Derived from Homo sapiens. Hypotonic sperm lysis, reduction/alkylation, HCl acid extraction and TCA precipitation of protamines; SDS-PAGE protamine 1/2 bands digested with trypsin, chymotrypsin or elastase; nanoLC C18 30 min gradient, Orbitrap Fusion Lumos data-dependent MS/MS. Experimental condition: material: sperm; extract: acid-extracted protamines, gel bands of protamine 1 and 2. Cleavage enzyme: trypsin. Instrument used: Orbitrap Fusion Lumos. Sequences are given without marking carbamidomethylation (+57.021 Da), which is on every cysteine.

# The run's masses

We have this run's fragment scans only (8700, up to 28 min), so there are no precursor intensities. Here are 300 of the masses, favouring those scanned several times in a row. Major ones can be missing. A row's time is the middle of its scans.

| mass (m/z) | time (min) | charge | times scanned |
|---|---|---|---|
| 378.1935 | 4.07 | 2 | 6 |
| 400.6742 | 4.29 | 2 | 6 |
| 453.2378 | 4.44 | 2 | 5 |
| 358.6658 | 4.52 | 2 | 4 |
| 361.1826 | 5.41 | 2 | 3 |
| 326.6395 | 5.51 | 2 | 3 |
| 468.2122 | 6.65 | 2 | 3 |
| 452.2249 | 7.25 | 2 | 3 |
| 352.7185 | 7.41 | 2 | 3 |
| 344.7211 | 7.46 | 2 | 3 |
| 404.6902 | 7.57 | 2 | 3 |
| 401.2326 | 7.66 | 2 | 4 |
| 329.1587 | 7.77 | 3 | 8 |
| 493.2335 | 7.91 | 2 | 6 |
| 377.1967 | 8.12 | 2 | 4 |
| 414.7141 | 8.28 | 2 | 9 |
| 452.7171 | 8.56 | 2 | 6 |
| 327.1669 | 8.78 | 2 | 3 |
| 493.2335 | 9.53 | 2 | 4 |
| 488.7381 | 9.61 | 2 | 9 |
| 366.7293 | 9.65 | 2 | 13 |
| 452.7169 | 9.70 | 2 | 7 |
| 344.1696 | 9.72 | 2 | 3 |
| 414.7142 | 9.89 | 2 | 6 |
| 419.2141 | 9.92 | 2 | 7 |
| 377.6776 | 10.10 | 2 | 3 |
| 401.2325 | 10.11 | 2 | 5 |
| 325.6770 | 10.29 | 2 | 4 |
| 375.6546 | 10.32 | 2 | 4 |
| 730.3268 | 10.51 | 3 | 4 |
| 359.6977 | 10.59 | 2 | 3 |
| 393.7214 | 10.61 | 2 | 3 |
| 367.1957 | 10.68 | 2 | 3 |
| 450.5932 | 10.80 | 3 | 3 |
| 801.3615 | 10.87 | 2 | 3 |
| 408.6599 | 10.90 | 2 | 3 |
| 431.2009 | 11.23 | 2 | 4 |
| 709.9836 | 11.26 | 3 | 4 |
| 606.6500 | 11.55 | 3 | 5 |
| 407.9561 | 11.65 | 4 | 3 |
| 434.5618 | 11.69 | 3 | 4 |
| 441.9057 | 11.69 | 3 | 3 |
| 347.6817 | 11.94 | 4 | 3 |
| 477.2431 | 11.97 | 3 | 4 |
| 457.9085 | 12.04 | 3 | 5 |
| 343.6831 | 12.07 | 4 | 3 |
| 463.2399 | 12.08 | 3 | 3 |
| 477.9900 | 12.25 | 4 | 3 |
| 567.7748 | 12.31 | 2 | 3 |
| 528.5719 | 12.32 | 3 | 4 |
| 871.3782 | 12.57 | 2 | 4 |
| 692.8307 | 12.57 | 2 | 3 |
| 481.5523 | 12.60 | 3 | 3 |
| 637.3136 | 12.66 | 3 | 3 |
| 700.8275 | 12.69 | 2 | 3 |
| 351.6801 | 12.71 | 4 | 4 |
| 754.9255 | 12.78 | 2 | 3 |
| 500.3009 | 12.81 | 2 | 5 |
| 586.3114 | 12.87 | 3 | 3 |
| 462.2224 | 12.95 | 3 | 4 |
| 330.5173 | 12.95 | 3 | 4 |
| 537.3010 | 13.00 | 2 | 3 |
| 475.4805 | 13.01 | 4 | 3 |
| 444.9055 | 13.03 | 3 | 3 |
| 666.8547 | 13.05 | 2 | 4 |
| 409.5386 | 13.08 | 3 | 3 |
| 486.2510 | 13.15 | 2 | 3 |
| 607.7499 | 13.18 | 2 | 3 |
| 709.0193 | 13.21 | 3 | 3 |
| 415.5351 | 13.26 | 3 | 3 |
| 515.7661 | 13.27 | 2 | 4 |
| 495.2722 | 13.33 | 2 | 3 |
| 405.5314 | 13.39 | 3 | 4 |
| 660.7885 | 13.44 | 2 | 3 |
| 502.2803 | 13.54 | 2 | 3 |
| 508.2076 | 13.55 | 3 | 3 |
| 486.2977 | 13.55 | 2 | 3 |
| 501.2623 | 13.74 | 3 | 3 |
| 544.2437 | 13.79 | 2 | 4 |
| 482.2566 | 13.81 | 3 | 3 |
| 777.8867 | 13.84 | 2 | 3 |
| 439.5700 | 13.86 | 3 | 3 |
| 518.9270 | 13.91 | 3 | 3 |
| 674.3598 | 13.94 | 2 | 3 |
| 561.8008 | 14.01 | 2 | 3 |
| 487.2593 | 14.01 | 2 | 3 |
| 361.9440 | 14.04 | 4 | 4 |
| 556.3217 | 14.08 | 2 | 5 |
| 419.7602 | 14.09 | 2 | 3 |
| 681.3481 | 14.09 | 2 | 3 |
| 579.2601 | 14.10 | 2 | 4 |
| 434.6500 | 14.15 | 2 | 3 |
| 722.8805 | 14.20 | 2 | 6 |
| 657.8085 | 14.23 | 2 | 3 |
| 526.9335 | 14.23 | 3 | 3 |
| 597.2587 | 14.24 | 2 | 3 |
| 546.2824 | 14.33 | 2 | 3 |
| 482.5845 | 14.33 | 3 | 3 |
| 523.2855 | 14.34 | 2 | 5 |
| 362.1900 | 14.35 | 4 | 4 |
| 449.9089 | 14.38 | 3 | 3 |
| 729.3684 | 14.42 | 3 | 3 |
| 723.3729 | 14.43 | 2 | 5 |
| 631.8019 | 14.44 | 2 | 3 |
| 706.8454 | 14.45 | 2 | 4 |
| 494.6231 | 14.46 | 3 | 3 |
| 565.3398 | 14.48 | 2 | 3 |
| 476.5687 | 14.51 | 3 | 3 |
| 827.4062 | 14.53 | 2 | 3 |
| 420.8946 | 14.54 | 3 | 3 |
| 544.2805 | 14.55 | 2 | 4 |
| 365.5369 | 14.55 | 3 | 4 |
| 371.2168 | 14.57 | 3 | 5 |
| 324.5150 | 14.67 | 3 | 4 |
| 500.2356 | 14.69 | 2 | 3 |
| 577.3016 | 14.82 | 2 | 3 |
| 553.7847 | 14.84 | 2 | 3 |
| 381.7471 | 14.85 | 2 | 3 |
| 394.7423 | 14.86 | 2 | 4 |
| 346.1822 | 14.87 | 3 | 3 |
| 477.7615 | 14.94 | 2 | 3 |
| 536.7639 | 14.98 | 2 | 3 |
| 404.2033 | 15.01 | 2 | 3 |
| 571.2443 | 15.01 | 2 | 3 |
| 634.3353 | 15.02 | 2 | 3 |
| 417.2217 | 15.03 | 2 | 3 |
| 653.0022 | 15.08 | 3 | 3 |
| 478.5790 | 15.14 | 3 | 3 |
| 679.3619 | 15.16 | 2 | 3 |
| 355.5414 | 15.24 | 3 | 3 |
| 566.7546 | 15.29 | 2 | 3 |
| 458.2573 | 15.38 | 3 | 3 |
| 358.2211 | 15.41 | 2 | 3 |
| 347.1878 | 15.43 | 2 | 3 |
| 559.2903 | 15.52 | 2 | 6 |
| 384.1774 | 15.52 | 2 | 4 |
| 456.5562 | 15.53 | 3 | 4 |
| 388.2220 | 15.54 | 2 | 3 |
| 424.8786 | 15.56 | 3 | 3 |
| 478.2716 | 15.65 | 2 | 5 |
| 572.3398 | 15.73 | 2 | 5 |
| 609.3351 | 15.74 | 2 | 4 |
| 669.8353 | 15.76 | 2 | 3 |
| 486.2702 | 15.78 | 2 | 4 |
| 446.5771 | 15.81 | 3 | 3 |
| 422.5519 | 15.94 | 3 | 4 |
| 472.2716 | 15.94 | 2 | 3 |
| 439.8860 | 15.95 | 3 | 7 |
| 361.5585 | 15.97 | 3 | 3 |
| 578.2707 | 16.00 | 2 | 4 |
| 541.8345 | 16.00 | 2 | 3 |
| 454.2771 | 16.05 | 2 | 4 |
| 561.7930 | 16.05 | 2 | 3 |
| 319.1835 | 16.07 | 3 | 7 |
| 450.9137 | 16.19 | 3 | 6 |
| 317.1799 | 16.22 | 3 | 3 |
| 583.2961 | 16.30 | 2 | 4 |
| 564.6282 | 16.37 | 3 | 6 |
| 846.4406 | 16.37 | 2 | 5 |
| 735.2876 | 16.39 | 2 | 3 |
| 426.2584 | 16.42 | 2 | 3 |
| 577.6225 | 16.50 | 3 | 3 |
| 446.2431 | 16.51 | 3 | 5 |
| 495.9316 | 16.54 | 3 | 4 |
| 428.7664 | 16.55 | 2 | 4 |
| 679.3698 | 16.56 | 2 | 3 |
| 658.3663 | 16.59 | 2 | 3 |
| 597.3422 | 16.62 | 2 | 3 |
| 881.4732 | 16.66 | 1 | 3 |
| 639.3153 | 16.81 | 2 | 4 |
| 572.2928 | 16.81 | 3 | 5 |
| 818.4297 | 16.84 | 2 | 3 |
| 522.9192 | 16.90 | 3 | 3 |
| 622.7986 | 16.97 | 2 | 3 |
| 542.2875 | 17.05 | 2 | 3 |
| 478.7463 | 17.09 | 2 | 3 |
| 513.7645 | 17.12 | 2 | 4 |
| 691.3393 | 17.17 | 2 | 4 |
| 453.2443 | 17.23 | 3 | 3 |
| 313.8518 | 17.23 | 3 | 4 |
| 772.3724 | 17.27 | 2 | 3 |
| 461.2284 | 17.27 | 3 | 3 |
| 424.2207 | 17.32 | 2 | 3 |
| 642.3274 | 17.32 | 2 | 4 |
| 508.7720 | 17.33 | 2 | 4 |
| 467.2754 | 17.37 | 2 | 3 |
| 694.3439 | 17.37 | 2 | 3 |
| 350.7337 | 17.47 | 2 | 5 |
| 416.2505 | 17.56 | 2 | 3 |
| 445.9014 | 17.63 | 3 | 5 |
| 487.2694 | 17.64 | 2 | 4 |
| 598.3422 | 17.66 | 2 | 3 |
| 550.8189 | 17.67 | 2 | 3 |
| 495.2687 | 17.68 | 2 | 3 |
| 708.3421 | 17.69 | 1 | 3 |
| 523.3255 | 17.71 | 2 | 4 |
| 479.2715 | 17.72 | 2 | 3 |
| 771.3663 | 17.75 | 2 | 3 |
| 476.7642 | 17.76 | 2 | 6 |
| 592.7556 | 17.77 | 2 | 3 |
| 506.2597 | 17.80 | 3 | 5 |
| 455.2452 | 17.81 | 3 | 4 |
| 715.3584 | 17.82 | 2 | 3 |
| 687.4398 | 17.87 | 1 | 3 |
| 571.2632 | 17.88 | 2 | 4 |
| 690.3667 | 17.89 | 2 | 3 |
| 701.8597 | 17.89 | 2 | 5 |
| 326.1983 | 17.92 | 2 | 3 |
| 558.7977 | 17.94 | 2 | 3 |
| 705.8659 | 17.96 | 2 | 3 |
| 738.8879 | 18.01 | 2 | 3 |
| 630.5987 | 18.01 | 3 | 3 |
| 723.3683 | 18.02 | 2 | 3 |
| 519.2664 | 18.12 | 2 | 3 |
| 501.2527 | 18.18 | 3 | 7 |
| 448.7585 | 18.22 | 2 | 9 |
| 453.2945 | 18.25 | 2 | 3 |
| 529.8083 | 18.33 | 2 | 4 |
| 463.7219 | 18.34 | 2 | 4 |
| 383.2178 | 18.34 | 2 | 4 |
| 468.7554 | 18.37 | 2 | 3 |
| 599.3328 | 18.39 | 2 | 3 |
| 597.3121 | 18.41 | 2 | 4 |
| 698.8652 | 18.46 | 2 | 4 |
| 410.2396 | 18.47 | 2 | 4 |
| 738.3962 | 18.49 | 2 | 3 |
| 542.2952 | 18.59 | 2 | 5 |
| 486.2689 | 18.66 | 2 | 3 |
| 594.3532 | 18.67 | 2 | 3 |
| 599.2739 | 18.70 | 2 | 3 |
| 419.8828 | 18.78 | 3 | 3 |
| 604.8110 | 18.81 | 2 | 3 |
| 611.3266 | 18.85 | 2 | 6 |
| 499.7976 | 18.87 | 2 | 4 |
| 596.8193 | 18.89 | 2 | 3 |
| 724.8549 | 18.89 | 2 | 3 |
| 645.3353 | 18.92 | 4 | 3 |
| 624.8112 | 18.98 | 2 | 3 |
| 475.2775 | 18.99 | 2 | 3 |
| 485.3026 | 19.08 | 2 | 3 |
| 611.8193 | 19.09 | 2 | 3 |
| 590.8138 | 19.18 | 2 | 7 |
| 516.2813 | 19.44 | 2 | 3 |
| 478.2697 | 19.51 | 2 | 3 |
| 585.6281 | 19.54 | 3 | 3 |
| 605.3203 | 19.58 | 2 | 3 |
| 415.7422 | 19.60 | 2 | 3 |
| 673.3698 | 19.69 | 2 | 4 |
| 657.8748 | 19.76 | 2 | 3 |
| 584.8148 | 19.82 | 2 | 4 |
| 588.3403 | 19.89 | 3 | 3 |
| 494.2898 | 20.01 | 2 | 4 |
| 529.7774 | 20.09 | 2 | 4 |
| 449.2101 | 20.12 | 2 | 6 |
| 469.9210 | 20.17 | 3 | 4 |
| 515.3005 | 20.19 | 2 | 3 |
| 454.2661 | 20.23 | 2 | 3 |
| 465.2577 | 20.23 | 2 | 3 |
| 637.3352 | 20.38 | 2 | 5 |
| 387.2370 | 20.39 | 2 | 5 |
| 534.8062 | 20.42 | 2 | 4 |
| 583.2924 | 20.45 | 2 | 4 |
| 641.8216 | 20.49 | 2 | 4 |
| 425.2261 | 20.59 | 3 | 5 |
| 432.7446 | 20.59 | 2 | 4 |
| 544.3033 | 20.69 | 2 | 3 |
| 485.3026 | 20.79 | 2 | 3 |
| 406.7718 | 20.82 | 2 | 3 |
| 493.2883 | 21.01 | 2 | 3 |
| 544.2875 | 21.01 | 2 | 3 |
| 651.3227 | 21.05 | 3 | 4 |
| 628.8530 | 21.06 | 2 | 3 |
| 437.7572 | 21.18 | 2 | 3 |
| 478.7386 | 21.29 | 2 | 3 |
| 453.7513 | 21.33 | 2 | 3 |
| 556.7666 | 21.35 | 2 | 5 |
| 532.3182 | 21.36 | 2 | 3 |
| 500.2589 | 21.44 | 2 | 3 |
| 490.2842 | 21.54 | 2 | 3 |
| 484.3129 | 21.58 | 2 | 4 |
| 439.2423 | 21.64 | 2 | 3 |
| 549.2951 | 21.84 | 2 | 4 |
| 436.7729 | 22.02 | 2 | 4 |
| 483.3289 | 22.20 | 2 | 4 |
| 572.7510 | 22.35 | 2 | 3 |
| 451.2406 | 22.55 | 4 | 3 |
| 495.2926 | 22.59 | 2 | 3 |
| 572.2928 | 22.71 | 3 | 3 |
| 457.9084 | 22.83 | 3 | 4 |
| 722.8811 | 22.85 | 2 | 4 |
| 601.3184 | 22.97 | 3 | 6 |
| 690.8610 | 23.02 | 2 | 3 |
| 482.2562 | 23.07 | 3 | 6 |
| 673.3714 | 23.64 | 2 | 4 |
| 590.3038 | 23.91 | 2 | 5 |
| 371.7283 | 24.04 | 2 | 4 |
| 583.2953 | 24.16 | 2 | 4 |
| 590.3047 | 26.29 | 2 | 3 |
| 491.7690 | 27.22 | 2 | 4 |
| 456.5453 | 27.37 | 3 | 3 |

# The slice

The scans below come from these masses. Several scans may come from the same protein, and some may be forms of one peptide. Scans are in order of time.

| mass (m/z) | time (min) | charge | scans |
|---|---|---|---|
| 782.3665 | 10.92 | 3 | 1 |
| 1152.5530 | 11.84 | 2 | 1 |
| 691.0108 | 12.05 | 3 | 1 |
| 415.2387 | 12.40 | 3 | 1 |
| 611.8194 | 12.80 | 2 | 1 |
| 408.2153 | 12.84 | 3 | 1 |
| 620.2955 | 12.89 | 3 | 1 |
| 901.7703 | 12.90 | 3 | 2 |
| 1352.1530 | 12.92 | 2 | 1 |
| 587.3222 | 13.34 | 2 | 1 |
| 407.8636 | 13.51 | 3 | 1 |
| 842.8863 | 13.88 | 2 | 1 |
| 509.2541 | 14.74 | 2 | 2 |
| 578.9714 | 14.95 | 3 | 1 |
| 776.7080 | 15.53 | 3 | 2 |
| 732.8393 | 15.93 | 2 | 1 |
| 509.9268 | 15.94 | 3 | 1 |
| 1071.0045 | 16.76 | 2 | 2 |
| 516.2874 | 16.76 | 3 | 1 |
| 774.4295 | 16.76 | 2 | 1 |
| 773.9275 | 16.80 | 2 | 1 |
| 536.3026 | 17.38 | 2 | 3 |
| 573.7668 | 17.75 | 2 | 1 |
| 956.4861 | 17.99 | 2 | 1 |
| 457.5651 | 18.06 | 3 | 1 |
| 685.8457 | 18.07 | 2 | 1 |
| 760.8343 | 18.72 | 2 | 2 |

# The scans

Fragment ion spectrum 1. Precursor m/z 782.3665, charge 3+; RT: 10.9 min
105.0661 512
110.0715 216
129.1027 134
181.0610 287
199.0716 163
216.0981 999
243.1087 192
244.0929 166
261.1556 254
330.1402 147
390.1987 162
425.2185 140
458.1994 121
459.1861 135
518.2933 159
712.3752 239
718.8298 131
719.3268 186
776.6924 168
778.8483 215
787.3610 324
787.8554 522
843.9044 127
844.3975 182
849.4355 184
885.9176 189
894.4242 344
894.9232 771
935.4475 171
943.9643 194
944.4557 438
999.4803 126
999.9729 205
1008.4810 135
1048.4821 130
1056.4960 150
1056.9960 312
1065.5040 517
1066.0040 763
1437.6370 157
Candidate peptides:
  SQNQVTIHSQ(deam)DQEHGHKENK (low, 55%)
  SQNQVTIHSQDQ(deam)EHGHKENK (low, 40%)
From: Semenogelin-2 (SEMG2, Q02383)
Fragment matches under the best match:
261.1556 → y2
390.1987 → y3
518.2933 → y4
712.3752 → y6
849.4355 → y7
425.2185 → y7^2
1437.6370 → y12
719.3268 → y12^2
787.8554 → y13^2
844.3975 → y14^2
894.9232 → y15^2
944.4557 → y16^2
1008.4810 → y17^2
1065.5040 → y18^2
216.0981 → b2
330.1402 → b3
458.1994 → b4
129.1027 → y1-18
778.8483 → y13-18^2
885.9176 → y15-18^2
935.4475 → y16-18^2
999.4803 → y17-18^2
999.9729 → y17-17^2
1056.4960 → y18-18^2
1056.9960 → y18-17^2
199.0716 → b2-17
776.6924 → p-17^3
243.1087 → internal-QN
244.0929 → internal-DQ
110.0715 → imm(H)
1066.0040 → y18^2 M+1

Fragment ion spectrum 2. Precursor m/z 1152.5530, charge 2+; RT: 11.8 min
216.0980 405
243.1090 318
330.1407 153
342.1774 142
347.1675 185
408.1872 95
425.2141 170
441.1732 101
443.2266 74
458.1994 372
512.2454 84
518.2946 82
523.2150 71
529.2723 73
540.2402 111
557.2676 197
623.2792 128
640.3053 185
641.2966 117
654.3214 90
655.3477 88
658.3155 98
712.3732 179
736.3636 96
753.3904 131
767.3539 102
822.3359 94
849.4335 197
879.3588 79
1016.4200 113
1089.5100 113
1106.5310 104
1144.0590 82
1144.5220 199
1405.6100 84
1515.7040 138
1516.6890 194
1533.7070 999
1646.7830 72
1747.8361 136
Candidate peptides:
  SQNQVTIPSQDQEHGHKENK (very high, 99%)
From: Semenogelin-2 (SEMG2, Q02383)
Fragment matches:
518.2946 → y4
655.3477 → y5
712.3732 → y6
849.4335 → y7
1106.5310 → y9
1533.7070 → y13
767.3539 → y13^2
1646.7830 → y14
1747.8361 → y15
216.0980 → b2
330.1407 → b3
458.1994 → b4
557.2676 → b5
658.3155 → b6
1089.5100 → y9-17
1515.7040 → y13-18
1516.6890 → y13-17
441.1732 → b4-17
540.2402 → b5-17
640.3053 → b6-18
753.3904 → b7-18
529.2723 → a5
243.1090 → internal-QN
342.1774 → internal-NQV
443.2266 → internal-NQVT

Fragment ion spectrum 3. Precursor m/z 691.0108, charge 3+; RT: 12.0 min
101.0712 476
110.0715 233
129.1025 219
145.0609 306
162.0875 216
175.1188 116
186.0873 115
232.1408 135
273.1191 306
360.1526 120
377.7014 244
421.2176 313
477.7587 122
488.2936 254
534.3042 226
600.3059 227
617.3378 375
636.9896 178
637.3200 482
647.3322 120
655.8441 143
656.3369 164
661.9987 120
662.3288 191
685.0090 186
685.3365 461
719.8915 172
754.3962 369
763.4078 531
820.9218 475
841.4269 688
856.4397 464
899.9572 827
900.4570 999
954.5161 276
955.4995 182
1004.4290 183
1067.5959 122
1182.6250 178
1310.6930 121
Candidate peptides:
  SGQSADSKQDLLSHEQKGR (very high, 99%)
From: Semenogelin-2 (SEMG2, Q02383)
Fragment matches:
175.1188 → y1
232.1408 → y2
488.2936 → y4
617.3378 → y5
754.3962 → y6
377.7014 → y6^2
841.4269 → y7
421.2176 → y7^2
954.5161 → y8
477.7587 → y8^2
1067.5959 → y9
534.3042 → y9^2
1182.6250 → y10
1310.6930 → y11
655.8441 → y11^2
719.8915 → y12^2
763.4078 → y13^2
820.9218 → y14^2
856.4397 → y15^2
899.9572 → y16^2
661.9987 → y18^3
145.0609 → b2
273.1191 → b3
360.1526 → b4
1004.4290 → b10
600.3059 → y5-17
647.3322 → y11-17^2
685.0090 → p-18^3
685.3365 → p-17^3
186.0873 → internal-GQ
101.0712 → imm(Q)
110.0715 → imm(H)
662.3288 → y18^3 M+1
900.4570 → y16^2 M+1

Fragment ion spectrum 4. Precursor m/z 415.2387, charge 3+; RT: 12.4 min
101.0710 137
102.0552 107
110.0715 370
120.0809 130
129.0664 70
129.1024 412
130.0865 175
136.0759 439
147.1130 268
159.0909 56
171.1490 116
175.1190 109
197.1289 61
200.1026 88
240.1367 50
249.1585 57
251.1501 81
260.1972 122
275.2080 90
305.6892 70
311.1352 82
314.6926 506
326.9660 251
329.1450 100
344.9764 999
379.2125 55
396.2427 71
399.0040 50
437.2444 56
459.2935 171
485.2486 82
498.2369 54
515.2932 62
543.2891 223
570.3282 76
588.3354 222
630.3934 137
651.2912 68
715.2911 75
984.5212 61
Candidate peptides:
  RKEEIEAQIK (very high, 99%)
From: 26S proteasome non-ATPase regulatory subunit 9 (PSMD9, O00233)
Fragment matches:
147.1130 → y1
260.1972 → y2
459.2935 → y4
588.3354 → y5
543.2891 → b4
984.5212 → b8
129.1024 → y1-18
130.0865 → y1-17
570.3282 → y5-18
515.2932 → a4
311.1352 → internal-EAQ-18
329.1450 → internal-EAQ
101.0710 → imm(Q)
102.0552 → imm(E)

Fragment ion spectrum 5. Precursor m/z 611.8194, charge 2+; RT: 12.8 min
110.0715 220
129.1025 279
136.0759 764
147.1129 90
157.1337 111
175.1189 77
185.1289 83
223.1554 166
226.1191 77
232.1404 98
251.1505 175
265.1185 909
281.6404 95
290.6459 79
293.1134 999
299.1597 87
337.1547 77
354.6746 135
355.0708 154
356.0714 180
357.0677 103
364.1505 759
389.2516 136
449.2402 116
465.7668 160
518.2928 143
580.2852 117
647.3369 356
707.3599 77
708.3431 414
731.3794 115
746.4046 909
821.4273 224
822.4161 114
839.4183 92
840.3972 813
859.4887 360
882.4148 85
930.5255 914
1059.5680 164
Candidate peptides:
  YEAIVEENKK (very high, 99%)
From: c-Myc-binding protein (MYCBP, Q99417)
Fragment matches:
147.1129 → y1
389.2516 → y3
518.2928 → y4
647.3369 → y5
746.4046 → y6
859.4887 → y7
930.5255 → y8
465.7668 → y8^2
1059.5680 → y9
293.1134 → b2
364.1505 → b3
129.1025 → y1-18
265.1185 → a2
157.1337 → internal-AI-28
185.1289 → internal-AI
136.0759 → imm(Y)

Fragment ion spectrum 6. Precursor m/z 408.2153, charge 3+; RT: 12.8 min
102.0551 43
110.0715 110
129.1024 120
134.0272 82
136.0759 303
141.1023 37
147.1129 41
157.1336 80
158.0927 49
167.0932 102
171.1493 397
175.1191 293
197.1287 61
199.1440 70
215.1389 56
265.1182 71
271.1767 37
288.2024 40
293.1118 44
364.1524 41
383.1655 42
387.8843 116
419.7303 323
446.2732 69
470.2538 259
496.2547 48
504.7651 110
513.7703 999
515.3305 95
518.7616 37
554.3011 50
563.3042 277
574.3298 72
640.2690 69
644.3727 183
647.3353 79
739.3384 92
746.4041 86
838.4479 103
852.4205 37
Same neutral mass as scan 5, in a different charge state and at about the same time. Shared peaks include that scan's b2, b3, y1, y5 and y6.
Candidate peptides:
  YEAIVEENKK (high, 90%)
From: c-Myc-binding protein (MYCBP, Q99417)
Fragment matches:
147.1129 → y1
647.3353 → y5
746.4041 → y6
293.1118 → b2
364.1524 → b3
129.1024 → y1-18
265.1182 → a2
102.0551 → imm(E)
136.0759 → imm(Y)

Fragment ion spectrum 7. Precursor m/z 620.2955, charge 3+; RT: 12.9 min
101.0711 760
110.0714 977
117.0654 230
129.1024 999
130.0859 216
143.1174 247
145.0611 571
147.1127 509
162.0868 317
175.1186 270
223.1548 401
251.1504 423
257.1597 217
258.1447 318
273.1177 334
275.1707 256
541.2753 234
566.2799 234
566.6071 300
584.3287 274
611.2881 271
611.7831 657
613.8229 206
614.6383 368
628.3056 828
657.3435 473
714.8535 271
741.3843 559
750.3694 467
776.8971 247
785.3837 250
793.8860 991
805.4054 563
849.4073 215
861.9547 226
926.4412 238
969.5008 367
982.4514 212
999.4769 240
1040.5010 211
Relative to scan 3, the neutral mass is about 212.15 Da lighter. The peaks in common include scan 3's b2 and b3. Moved by the same mass, divided by the ion's charge: scan 3's y12^2 to 613.8229 (y10^2 here), y13^2 to 657.3435 (y11^2 here), y14^2 to 714.8535 (y12^2 here), y15^2 to 750.3694 (y13^2 here), y16^2 to 793.8860 (y14^2 here).
Candidate peptides:
  SGQSADSKQ(deam)DLLSHEQK (high, 85%)
From: Semenogelin-2 (SEMG2, Q02383)
Fragment matches:
147.1127 → y1
275.1707 → y2
541.2753 → y4
628.3056 → y5
741.3843 → y6
969.5008 → y8
613.8229 → y10^2
657.3435 → y11^2
714.8535 → y12^2
750.3694 → y13^2
793.8860 → y14^2
145.0611 → b2
273.1177 → b3
129.1024 → y1-18
130.0859 → y1-17
257.1597 → y2-18
258.1447 → y2-17
849.4073 → y15-17^2
117.0654 → a2
101.0711 → imm(Q)
110.0714 → imm(H)

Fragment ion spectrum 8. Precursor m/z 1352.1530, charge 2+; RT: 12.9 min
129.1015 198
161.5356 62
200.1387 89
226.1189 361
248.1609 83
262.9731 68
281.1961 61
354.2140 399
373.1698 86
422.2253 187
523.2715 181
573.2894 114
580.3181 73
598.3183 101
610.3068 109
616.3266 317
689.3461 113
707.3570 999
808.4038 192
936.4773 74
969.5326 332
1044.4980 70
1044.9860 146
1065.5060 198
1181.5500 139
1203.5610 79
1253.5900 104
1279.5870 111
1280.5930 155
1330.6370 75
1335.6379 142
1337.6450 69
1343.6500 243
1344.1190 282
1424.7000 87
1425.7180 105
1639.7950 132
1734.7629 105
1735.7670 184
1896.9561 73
Candidate peptides:
  AKVTSEPQKPNEDVDEQTPSTSSTK (very high, 99%)
From: Uncharacterized protein CXorf51A (CXorf51A, A0A1B0GTR3)
Fragment matches:
248.1609 → y2
422.2253 → y4
523.2715 → y5
610.3068 → y6
707.3570 → y7
808.4038 → y8
936.4773 → y9
1065.5060 → y10
1279.5870 → y12
1734.7629 → y16
1044.4980 → y19^2
200.1387 → b2
616.3266 → b6
969.5326 → b9
1424.7000 → b13
129.1015 → y1-18
689.3461 → y7-18
281.1961 → b3-18
598.3183 → b6-18
1343.6500 → p-17^2
226.1189 → internal-PQ
354.2140 → internal-PQK
373.1698 → internal-PSTS
1280.5930 → y12 M+1
1735.7670 → y16 M+1

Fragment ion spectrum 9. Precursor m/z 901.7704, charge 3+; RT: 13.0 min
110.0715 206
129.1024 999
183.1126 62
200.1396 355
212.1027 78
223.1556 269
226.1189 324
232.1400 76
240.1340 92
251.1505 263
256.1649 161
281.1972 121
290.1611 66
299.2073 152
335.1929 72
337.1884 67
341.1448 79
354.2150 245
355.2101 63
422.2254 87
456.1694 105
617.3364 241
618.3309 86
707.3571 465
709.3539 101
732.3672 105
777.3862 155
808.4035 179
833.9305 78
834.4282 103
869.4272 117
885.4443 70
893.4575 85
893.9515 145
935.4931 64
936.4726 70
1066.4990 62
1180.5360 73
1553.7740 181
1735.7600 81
The same neutral mass as scan 8, at another charge and at about the same time. Recurring here: that scan's b2, y4, y7, y8 and y9.
Candidate peptides:
  AKVTSEPQKPNEDVDEQTPSTSSTK (high, 90%)
From: Uncharacterized protein CXorf51A (CXorf51A, A0A1B0GTR3)
Fragment matches:
335.1929 → y3
422.2254 → y4
707.3571 → y7
808.4035 → y8
936.4726 → y9
1180.5360 → y11
200.1396 → b2
299.2073 → b3
129.1024 → y1-18
183.1126 → b2-17
281.1972 → b3-18
341.1448 → internal-PNE
354.2150 → internal-PQK
456.1694 → internal-PNED

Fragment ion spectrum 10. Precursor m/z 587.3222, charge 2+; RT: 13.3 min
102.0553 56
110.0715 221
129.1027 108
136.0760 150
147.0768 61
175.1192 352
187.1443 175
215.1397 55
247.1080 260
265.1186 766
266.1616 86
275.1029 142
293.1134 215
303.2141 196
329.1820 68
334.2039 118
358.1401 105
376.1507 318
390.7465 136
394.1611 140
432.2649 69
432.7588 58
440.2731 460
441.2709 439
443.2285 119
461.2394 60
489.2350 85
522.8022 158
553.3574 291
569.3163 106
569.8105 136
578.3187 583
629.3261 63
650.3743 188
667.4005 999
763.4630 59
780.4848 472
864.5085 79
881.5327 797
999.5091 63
Candidate peptides:
  EYTINIHKR (very high, 99%)
From: Large ribosomal subunit protein eL31 (RPL31, P62899)
Fragment matches:
175.1192 → y1
303.2141 → y2
440.2731 → y3
553.3574 → y4
667.4005 → y5
334.2039 → y5^2
780.4848 → y6
390.7465 → y6^2
881.5327 → y7
441.2709 → y7^2
522.8022 → y8^2
293.1134 → b2
394.1611 → b3
650.3743 → y5-17
763.4630 → y6-17
864.5085 → y7-17
432.2649 → y7-18^2
432.7588 → y7-17^2
275.1029 → b2-18
376.1507 → b3-18
489.2350 → b4-18
102.0553 → a1
265.1186 → a2
578.3187 → p-18^2
187.1443 → internal-TI-28
215.1397 → internal-TI
266.1616 → internal-HK
329.1820 → internal-TIN
110.0715 → imm(H)
136.0760 → imm(Y)

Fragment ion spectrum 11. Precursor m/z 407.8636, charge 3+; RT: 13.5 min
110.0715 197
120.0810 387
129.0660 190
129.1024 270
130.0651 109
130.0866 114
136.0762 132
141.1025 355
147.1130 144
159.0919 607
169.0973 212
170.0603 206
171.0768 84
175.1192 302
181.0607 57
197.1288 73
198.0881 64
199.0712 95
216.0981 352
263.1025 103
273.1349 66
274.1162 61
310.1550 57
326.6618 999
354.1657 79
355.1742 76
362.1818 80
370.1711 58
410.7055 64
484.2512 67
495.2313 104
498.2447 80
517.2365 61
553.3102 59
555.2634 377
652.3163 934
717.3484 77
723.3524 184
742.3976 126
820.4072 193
Candidate peptides:
  TNWPAPGGHER (very high, 99%)
From: Nuclear protein 2 (NUPR2, A6NF83)
Fragment matches:
175.1192 → y1
498.2447 → y4
555.2634 → y5
652.3163 → y6
326.6618 → y6^2
723.3524 → y7
362.1818 → y7^2
820.4072 → y8
410.7055 → y8^2
216.0981 → b2
495.2313 → y9-17^2
198.0881 → b2-18
199.0712 → b2-17
141.1025 → internal-PA-28
169.0973 → internal-PA
355.1742 → internal-WPA
110.0715 → imm(H)
159.0919 → imm(W)

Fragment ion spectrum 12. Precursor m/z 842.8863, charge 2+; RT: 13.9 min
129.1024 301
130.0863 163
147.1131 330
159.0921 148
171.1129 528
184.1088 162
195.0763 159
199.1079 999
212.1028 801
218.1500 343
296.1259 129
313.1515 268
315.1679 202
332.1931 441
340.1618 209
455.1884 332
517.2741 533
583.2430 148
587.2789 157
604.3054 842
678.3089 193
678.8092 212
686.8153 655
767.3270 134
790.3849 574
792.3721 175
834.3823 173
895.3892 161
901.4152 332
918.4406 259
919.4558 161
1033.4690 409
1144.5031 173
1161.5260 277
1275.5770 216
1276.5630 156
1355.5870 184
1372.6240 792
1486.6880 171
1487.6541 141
Candidate peptides:
  TPNPNQDQWSGQNAK (very high, 99%)
From: Semenogelin-2 (SEMG2, Q02383)
Fragment matches:
147.1131 → y1
218.1500 → y2
332.1931 → y3
517.2741 → y5
604.3054 → y6
790.3849 → y7
918.4406 → y8
1033.4690 → y9
1161.5260 → y10
1275.5770 → y11
1372.6240 → y12
686.8153 → y12^2
792.3721 → y14^2
199.1079 → b2
313.1515 → b3
767.3270 → b7
895.3892 → b8
129.1024 → y1-18
130.0863 → y1-17
315.1679 → y3-17
587.2789 → y6-17
901.4152 → y8-17
1144.5031 → y10-17
1355.5870 → y12-17
678.3089 → y12-17^2
296.1259 → b3-17
171.1129 → a2
834.3823 → p-17^2
184.1088 → internal-PN-28
212.1028 → internal-PN
340.1618 → internal-PNQ
455.1884 → internal-PNQD
159.0921 → imm(W)
678.8092 → y12-17^2 M+1

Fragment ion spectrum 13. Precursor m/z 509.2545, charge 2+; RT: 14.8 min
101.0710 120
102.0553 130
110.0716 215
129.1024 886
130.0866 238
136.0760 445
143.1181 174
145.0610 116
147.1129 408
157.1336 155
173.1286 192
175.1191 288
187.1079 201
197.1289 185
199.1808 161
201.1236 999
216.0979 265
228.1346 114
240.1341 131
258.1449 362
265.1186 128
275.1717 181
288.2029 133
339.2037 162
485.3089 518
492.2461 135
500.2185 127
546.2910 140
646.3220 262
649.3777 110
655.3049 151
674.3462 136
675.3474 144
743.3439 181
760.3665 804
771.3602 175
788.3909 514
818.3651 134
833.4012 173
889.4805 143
Candidate peptides:
  SGIN(deam)CPIQK (high, 90%)
  SGINCPIQ(deam)K (very low, 10%)
From: NPC intracellular cholesterol transporter 2 (NPC2, P61916)
Fragment matches under the best match:
147.1129 → y1
275.1717 → y2
485.3089 → y4
760.3665 → y6
145.0610 → b2
258.1449 → b3
743.3439 → b7
129.1024 → y1-18
130.0866 → y1-17
240.1341 → b3-18
339.2037 → internal-PIQ
101.0710 → imm(Q)

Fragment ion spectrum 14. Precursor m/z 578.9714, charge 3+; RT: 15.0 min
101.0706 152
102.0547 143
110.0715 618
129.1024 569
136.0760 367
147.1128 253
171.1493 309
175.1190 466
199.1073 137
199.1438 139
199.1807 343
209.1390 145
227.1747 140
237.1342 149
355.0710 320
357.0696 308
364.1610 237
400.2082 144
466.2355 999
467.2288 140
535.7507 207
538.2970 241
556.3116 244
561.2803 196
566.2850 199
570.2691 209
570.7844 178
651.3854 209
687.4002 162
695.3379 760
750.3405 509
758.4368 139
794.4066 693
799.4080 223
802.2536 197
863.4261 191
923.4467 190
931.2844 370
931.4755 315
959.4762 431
Candidate peptides: unidentified

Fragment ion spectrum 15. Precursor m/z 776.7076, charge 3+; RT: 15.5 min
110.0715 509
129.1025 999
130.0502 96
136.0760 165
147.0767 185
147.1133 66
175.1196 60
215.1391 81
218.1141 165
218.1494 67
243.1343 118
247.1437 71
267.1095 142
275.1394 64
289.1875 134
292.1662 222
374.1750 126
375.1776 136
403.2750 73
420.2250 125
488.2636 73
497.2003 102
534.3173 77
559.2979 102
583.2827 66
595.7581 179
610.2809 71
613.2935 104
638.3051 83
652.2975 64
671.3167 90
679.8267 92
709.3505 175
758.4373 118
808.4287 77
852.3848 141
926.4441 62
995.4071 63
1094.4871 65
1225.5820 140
Candidate peptides:
  YKQESSESHNIVITEHEVAQ (very high, 99%)
From: Semenogelin-2 (SEMG2, Q02383)
Fragment matches:
147.0767 → y1
218.1141 → y2
583.2827 → y5
292.1662 → b2
420.2250 → b3
275.1394 → b4^2
852.3848 → b7
595.7581 → b10^2
652.2975 → b11^2
130.0502 → y1-17
497.2003 → internal-TEHE
110.0715 → imm(H)
136.0760 → imm(Y)

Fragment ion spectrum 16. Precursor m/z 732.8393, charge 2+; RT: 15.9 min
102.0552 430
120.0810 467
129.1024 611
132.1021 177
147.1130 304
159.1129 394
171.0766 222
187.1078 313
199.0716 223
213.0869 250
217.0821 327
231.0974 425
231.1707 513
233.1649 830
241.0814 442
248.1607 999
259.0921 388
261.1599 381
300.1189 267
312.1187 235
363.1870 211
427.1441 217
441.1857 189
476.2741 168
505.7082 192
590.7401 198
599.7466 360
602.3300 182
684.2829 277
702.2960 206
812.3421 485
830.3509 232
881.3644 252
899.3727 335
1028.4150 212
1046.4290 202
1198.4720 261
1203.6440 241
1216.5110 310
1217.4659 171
Candidate peptides:
  EEADKEQSETSVL (very high, 99%)
From: Uncharacterized protein CXorf51A (CXorf51A, A0A1B0GTR3)
Fragment matches:
132.1021 → y1
231.1707 → y2
259.0921 → b2
702.2960 → b6
830.3509 → b7
1046.4290 → b9
241.0814 → b2-18
312.1187 → b3-18
427.1441 → b4-18
684.2829 → b6-18
812.3421 → b7-18
899.3727 → b8-18
1028.4150 → b9-18
102.0552 → a1
231.0974 → a2
159.1129 → internal-SV-28
187.1078 → internal-SV
199.0716 → internal-SE-18
217.0821 → internal-SE

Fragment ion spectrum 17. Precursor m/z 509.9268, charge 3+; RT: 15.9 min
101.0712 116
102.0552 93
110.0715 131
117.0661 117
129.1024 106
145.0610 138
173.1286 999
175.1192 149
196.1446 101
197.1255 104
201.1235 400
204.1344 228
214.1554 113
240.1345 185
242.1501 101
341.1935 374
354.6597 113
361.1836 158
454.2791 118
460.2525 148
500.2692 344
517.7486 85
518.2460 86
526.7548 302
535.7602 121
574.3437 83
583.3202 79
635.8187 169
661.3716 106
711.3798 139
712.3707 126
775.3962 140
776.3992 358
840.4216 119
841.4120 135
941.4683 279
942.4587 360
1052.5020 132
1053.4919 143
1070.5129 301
Candidate peptides:
  GSISIQTEEQ(deam)IHGK (high, 90%)
  GSISIQ(deam)TEEQIHGK (very low, 5%)
From: Semenogelin-2 (SEMG2, Q02383)
Fragment matches under the best match:
204.1344 → y2
341.1935 → y3
454.2791 → y4
583.3202 → y5
712.3707 → y6
841.4120 → y7
942.4587 → y8
1070.5129 → y9
535.7602 → y9^2
635.8187 → y11^2
145.0610 → b2
129.1024 → y1-18
1052.5020 → y9-18
1053.4919 → y9-17
526.7548 → y9-18^2
240.1345 → b3-18
117.0661 → a2
173.1286 → internal-SI-28
201.1235 → internal-SI
214.1554 → internal-IQ-28
242.1501 → internal-IQ
101.0712 → imm(Q)
102.0552 → imm(E)
110.0715 → imm(H)

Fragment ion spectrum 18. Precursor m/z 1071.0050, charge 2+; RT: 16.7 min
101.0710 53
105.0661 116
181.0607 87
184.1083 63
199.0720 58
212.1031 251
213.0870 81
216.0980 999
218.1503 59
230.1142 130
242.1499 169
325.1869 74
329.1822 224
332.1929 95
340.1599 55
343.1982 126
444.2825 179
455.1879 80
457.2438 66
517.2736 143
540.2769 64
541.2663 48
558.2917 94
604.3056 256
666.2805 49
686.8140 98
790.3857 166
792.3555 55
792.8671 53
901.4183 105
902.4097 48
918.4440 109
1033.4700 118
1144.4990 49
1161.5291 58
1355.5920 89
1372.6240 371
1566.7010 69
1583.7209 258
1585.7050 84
Compared with scan 12, this peptide measures about 456.24 Da heavier. The peaks in common include that scan's y5, y6, y7, y8, y9, y10, y12 and y12^2.
Candidate peptides:
  SQIQTPNPNQDQWSGQNAK (very high, 99%)
From: Semenogelin-2 (SEMG2, Q02383)
Fragment matches:
218.1503 → y2
332.1929 → y3
517.2736 → y5
604.3056 → y6
790.3857 → y7
918.4440 → y8
1033.4700 → y9
1161.5291 → y10
1372.6240 → y12
686.8140 → y12^2
1583.7209 → y14
216.0980 → b2
329.1822 → b3
457.2438 → b4
558.2917 → b5
901.4183 → y8-17
1144.4990 → y10-17
1355.5920 → y12-17
1566.7010 → y14-17
199.0720 → b2-17
540.2769 → b5-18
541.2663 → b5-17
184.1083 → internal-PN-28
212.1031 → internal-PN
230.1142 → internal-QT
242.1499 → internal-QI
325.1869 → internal-IQT-18
340.1599 → internal-PNQ
343.1982 → internal-IQT
455.1879 → internal-PNQD
666.2805 → internal-PNPNQD
101.0710 → imm(Q)

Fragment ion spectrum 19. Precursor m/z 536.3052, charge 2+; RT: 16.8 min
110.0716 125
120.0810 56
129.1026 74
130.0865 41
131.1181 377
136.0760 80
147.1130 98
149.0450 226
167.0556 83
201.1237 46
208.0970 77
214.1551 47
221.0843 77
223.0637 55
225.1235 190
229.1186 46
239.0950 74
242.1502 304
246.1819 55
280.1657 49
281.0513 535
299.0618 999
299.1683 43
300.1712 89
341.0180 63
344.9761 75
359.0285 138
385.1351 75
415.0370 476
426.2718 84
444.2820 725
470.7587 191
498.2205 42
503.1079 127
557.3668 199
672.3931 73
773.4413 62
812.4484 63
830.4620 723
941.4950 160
Candidate peptides:
  LQGTDIPTVK (very high, 99%)
From: Zinc finger C2HC domain-containing protein 1B (ZC2HC1B, Q5TFG8)
Fragment matches:
147.1130 → y1
246.1819 → y2
444.2820 → y4
557.3668 → y5
672.3931 → y6
773.4413 → y7
830.4620 → y8
242.1502 → b2
299.1683 → b3
129.1026 → y1-18
130.0865 → y1-17
426.2718 → y4-18
812.4484 → y8-18
941.4950 → y9-17
470.7587 → y9-18^2
225.1235 → b2-17
498.2205 → b5-17
214.1551 → a2
201.1237 → internal-TV
229.1186 → internal-DI

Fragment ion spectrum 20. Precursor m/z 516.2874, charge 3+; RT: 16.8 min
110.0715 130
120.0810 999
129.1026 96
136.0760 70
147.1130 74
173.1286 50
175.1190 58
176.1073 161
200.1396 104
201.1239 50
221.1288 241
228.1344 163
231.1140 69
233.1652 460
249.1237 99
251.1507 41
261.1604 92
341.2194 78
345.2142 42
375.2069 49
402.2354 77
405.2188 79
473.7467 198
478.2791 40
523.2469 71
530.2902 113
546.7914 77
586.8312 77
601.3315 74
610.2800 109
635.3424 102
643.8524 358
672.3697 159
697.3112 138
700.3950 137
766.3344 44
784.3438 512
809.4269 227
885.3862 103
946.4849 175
Candidate peptides:
  FLNLIHHAAQGPTK (very high, 99%)
From: Protein CFAP144P1 (CFAP144P1, Q6ZVS7)
Fragment matches:
147.1130 → y1
345.2142 → y3
402.2354 → y4
530.2902 → y5
601.3315 → y6
672.3697 → y7
809.4269 → y8
405.2188 → y8^2
946.4849 → y9
473.7467 → y9^2
586.8312 → y11^2
643.8524 → y12^2
700.3950 → y13^2
261.1604 → b2
375.2069 → b3
129.1026 → y1-18
635.3424 → y12-17^2
233.1652 → a2
200.1396 → internal-LN-28
228.1344 → internal-LN
251.1507 → internal-IH
341.2194 → internal-LNL
478.2791 → internal-NLIH
110.0715 → imm(H)
120.0810 → imm(F)

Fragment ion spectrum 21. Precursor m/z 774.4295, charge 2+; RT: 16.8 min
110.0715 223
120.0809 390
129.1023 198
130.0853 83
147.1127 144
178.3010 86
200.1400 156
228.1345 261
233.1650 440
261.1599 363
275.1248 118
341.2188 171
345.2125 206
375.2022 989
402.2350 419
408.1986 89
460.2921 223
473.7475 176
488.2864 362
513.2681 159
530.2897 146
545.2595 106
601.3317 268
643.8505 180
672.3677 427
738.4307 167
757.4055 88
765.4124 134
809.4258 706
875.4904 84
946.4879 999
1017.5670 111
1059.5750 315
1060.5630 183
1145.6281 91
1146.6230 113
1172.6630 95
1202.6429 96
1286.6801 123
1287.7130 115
Candidate peptides:
  FLNLIHHAAQGPTK via the M+1 peak (very high, 99%)
From: Protein CFAP144P1 (CFAP144P1, Q6ZVS7)
Fragment matches:
147.1127 → y1
345.2125 → y3
402.2350 → y4
530.2897 → y5
601.3317 → y6
672.3677 → y7
809.4258 → y8
946.4879 → y9
473.7475 → y9^2
1059.5750 → y10
1172.6630 → y11
643.8505 → y12^2
261.1599 → b2
375.2022 → b3
488.2864 → b4
738.4307 → b6
875.4904 → b7
1017.5670 → b9
1145.6281 → b10
1202.6429 → b11
129.1023 → y1-18
130.0853 → y1-17
513.2681 → y5-17
233.1650 → a2
460.2921 → a4
765.4124 → p-17^2
200.1400 → internal-LN-28
228.1345 → internal-LN
275.1248 → internal-HH
341.2188 → internal-LNL
408.1986 → internal-HAAQ
110.0715 → imm(H)
120.0809 → imm(F)
1146.6230 → b10 M+1

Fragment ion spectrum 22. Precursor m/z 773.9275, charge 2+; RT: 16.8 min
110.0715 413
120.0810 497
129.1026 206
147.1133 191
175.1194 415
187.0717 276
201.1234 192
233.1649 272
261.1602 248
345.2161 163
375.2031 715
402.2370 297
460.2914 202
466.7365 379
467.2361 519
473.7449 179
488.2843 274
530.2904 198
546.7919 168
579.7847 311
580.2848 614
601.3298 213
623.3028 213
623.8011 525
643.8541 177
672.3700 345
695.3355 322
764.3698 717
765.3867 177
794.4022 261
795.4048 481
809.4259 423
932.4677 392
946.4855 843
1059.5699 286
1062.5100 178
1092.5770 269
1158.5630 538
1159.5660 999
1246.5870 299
The same neutral mass as scan 20, at another charge and at about the same time. The peaks in common include scan 20's y4, y5, y6, y7, y8, y9, y9^2 and y12^2.
Candidate peptides:
  FLNLIHHAAQGPTK (very high, 99%)
From: Protein CFAP144P1 (CFAP144P1, Q6ZVS7)
Fragment matches:
147.1133 → y1
345.2161 → y3
402.2370 → y4
530.2904 → y5
601.3298 → y6
672.3700 → y7
809.4259 → y8
946.4855 → y9
473.7449 → y9^2
1059.5699 → y10
643.8541 → y12^2
261.1602 → b2
375.2031 → b3
488.2843 → b4
129.1026 → y1-18
233.1649 → a2
460.2914 → a4
110.0715 → imm(H)
120.0810 → imm(F)

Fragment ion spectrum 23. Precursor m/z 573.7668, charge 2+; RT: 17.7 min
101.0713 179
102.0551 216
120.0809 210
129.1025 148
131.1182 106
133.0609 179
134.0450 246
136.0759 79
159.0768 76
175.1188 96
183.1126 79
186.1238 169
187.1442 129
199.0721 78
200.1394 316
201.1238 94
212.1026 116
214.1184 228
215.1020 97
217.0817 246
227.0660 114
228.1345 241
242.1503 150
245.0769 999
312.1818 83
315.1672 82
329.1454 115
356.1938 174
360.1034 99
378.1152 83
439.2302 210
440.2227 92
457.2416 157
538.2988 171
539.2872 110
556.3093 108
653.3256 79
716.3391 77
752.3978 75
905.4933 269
Candidate peptides:
  NLQTVNVDEN(deam) (very high, 98%)
From: Large ribosomal subunit protein eL31 (RPL31, P62899)
Fragment matches:
134.0450 → y1
378.1152 → y3
228.1345 → b2
356.1938 → b3
457.2416 → b4
556.3093 → b5
245.0769 → y2-18
360.1034 → y3-18
439.2302 → b4-18
538.2988 → b5-18
539.2872 → b5-17
653.3256 → b6-17
752.3978 → b7-17
200.1394 → a2
183.1126 → internal-TV-18
186.1238 → internal-VN-28
201.1238 → internal-TV
214.1184 → internal-VN
215.1020 → internal-VD
242.1503 → internal-LQ
315.1672 → internal-TVN
329.1454 → internal-NVD
101.0713 → imm(Q)
102.0551 → imm(E)

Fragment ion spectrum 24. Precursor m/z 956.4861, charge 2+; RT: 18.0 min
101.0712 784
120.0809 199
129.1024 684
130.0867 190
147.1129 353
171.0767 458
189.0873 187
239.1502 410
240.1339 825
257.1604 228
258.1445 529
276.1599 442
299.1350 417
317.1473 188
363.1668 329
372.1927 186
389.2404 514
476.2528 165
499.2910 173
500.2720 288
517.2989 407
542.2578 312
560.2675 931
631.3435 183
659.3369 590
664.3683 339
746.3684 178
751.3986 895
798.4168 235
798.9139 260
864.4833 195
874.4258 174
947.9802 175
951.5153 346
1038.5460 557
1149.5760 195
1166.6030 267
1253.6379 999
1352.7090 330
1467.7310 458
Candidate peptides:
  STQKDVSQSSISFQIEK (very high, 99%)
From: Semenogelin-2 (SEMG2, Q02383)
Fragment matches:
147.1129 → y1
389.2404 → y3
517.2989 → y4
664.3683 → y5
751.3986 → y6
864.4833 → y7
951.5153 → y8
1038.5460 → y9
1166.6030 → y10
1253.6379 → y11
1352.7090 → y12
1467.7310 → y13
798.4168 → y14^2
189.0873 → b2
317.1473 → b3
560.2675 → b5
659.3369 → b6
746.3684 → b7
874.4258 → b8
129.1024 → y1-18
130.0867 → y1-17
258.1445 → y2-18
499.2910 → y4-18
500.2720 → y4-17
1149.5760 → y10-17
171.0767 → b2-18
299.1350 → b3-18
542.2578 → b5-18
631.3435 → a6
947.9802 → p-17^2
257.1604 → internal-QK
363.1668 → internal-SFQ
476.2528 → internal-ISFQ
101.0712 → imm(Q)
120.0809 → imm(F)
798.9139 → y14^2 M+1

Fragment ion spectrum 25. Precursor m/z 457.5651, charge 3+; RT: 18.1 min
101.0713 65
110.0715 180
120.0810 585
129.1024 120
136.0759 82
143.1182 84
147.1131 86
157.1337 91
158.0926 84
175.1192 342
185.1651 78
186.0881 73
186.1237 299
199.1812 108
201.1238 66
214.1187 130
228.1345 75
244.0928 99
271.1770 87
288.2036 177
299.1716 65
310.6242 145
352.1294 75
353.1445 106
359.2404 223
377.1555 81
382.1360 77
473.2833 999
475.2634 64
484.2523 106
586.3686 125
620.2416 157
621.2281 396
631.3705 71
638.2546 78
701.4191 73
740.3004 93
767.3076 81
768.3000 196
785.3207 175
Candidate peptides:
  QQHEDFINAIR (very high, 99%)
From: Zinc finger C2HC domain-containing protein 1B (ZC2HC1B, Q5TFG8)
Fragment matches:
175.1192 → y1
288.2036 → y2
359.2404 → y3
473.2833 → y4
586.3686 → y5
638.2546 → b5
785.3207 → b6
158.0926 → y1-17
271.1770 → y2-17
377.1555 → b3-17
620.2416 → b5-18
621.2281 → b5-17
310.6242 → b5-18^2
767.3076 → b6-18
768.3000 → b6-17
101.0713 → a1
186.0881 → internal-NA
228.1345 → internal-IN
299.1716 → internal-INA
382.1360 → internal-HED
110.0715 → imm(H)
120.0810 → imm(F)

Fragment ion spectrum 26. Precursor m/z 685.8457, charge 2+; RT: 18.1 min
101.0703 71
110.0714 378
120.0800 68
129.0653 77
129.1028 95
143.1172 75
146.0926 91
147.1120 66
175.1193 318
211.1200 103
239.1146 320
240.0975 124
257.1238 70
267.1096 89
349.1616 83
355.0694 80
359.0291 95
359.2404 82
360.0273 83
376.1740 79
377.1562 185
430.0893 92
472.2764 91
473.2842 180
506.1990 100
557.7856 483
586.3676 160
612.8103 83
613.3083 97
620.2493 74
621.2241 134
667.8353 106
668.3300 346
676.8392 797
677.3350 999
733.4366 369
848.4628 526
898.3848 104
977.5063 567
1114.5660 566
The same neutral mass as scan 25, at another charge and at about the same time. Recurring here: that scan's y1, y3, y4 and y5.
Candidate peptides:
  QQHEDFINAIR (very high, 99%)
From: Zinc finger C2HC domain-containing protein 1B (ZC2HC1B, Q5TFG8)
Fragment matches:
175.1193 → y1
359.2404 → y3
473.2842 → y4
586.3676 → y5
733.4366 → y6
848.4628 → y7
977.5063 → y8
1114.5660 → y9
557.7856 → y9^2
257.1238 → b2
612.8103 → y10-18^2
613.3083 → y10-17^2
239.1146 → b2-18
240.0975 → b2-17
376.1740 → b3-18
377.1562 → b3-17
506.1990 → b4-17
620.2493 → b5-18
621.2241 → b5-17
101.0703 → a1
676.8392 → p-18^2
677.3350 → p-17^2
267.1096 → internal-HE
110.0714 → imm(H)
120.0800 → imm(F)

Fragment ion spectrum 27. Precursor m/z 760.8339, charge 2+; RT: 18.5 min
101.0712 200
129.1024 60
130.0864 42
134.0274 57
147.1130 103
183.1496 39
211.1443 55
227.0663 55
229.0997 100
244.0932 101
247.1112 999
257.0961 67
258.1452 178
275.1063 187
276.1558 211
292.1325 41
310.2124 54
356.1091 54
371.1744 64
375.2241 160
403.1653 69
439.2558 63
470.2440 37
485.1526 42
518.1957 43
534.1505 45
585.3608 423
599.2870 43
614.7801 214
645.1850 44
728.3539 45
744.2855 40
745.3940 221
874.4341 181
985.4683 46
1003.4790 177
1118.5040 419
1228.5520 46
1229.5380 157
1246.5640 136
Candidate peptides: unassigned

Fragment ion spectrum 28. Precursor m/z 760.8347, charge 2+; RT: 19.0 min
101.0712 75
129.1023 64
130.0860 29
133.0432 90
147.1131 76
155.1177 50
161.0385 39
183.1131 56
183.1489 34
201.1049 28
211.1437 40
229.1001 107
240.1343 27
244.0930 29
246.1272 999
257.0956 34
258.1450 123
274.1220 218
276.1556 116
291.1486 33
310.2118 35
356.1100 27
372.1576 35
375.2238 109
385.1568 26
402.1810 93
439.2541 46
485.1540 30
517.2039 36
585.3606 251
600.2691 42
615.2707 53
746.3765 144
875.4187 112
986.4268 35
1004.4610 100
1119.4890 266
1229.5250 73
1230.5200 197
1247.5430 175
Candidate peptides: no peptide assigned

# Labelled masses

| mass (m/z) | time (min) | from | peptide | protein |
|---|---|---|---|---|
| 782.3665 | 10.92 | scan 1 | SQNQVTIHSQ(deam)DQEHGHKENK (site uncertain) | SEMG2 |
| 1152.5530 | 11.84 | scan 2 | SQNQVTIPSQDQEHGHKENK | SEMG2 |
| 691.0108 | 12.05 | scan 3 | SGQSADSKQDLLSHEQKGR | SEMG2 |
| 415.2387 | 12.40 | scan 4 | RKEEIEAQIK | PSMD9 |
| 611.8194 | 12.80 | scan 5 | YEAIVEENKK | MYCBP |
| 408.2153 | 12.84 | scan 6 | YEAIVEENKK | MYCBP |
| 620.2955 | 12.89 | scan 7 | SGQSADSKQ(deam)DLLSHEQK | SEMG2 |
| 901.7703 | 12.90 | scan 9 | AKVTSEPQKPNEDVDEQTPSTSSTK | CXorf51A |
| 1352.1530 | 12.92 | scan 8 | AKVTSEPQKPNEDVDEQTPSTSSTK | CXorf51A |
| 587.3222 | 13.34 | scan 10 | EYTINIHKR | RPL31 |
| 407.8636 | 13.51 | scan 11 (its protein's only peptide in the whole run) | TNWPAPGGHER | NUPR2 (rests on one peptide) |
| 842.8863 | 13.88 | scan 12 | TPNPNQDQWSGQNAK | SEMG2 |
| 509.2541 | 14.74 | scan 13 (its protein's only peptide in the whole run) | SGIN(deam)CPIQK (site uncertain) | NPC2 (rests on one peptide) |
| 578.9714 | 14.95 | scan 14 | not assigned | - |
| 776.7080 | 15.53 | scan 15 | YKQESSESHNIVITEHEVAQ | SEMG2 |
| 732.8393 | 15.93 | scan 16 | EEADKEQSETSVL | CXorf51A |
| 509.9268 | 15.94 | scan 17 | GSISIQTEEQ(deam)IHGK (site uncertain) | SEMG2 |
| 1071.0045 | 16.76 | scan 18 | SQIQTPNPNQDQWSGQNAK | SEMG2 |
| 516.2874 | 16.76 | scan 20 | FLNLIHHAAQGPTK | CFAP144P1 |
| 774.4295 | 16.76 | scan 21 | FLNLIHHAAQGPTK via the M+1 peak | CFAP144P1 |
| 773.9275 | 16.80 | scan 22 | FLNLIHHAAQGPTK | CFAP144P1 |
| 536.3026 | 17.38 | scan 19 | LQGTDIPTVK | ZC2HC1B |
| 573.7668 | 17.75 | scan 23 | NLQTVNVDEN(deam) | RPL31 |
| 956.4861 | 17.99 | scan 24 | STQKDVSQSSISFQIEK | SEMG2 |
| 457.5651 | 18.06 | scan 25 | QQHEDFINAIR | ZC2HC1B |
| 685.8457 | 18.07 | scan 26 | QQHEDFINAIR | ZC2HC1B |
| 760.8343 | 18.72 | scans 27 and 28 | not assigned | - |

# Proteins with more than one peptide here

- Scans 1, 2, 3, 7, 12, 15, 17, 18 and 24: 9 peptides of Semenogelin-2 (SEMG2, Q02383). These scans cover residues 326-345, 372-385, 446-465, 484-500, 506-524 and 527-565 of its 582 residues.
- Scans 8, 9 and 16: 2 peptides of Uncharacterized protein CXorf51A (CXorf51A, A0A1B0GTR3). These scans cover residues 2-26 and 96-108 of its 108 residues.
- Scans 10 and 23: 2 peptides of Large ribosomal subunit protein eL31 (RPL31, P62899). These scans cover residues 24-32 and 116-125 of its 125 residues.
- Scans 19, 25 and 26: 2 peptides of Zinc finger C2HC domain-containing protein 1B (ZC2HC1B, Q5TFG8). These scans cover residues 55-64 and 81-91 of its 222 residues.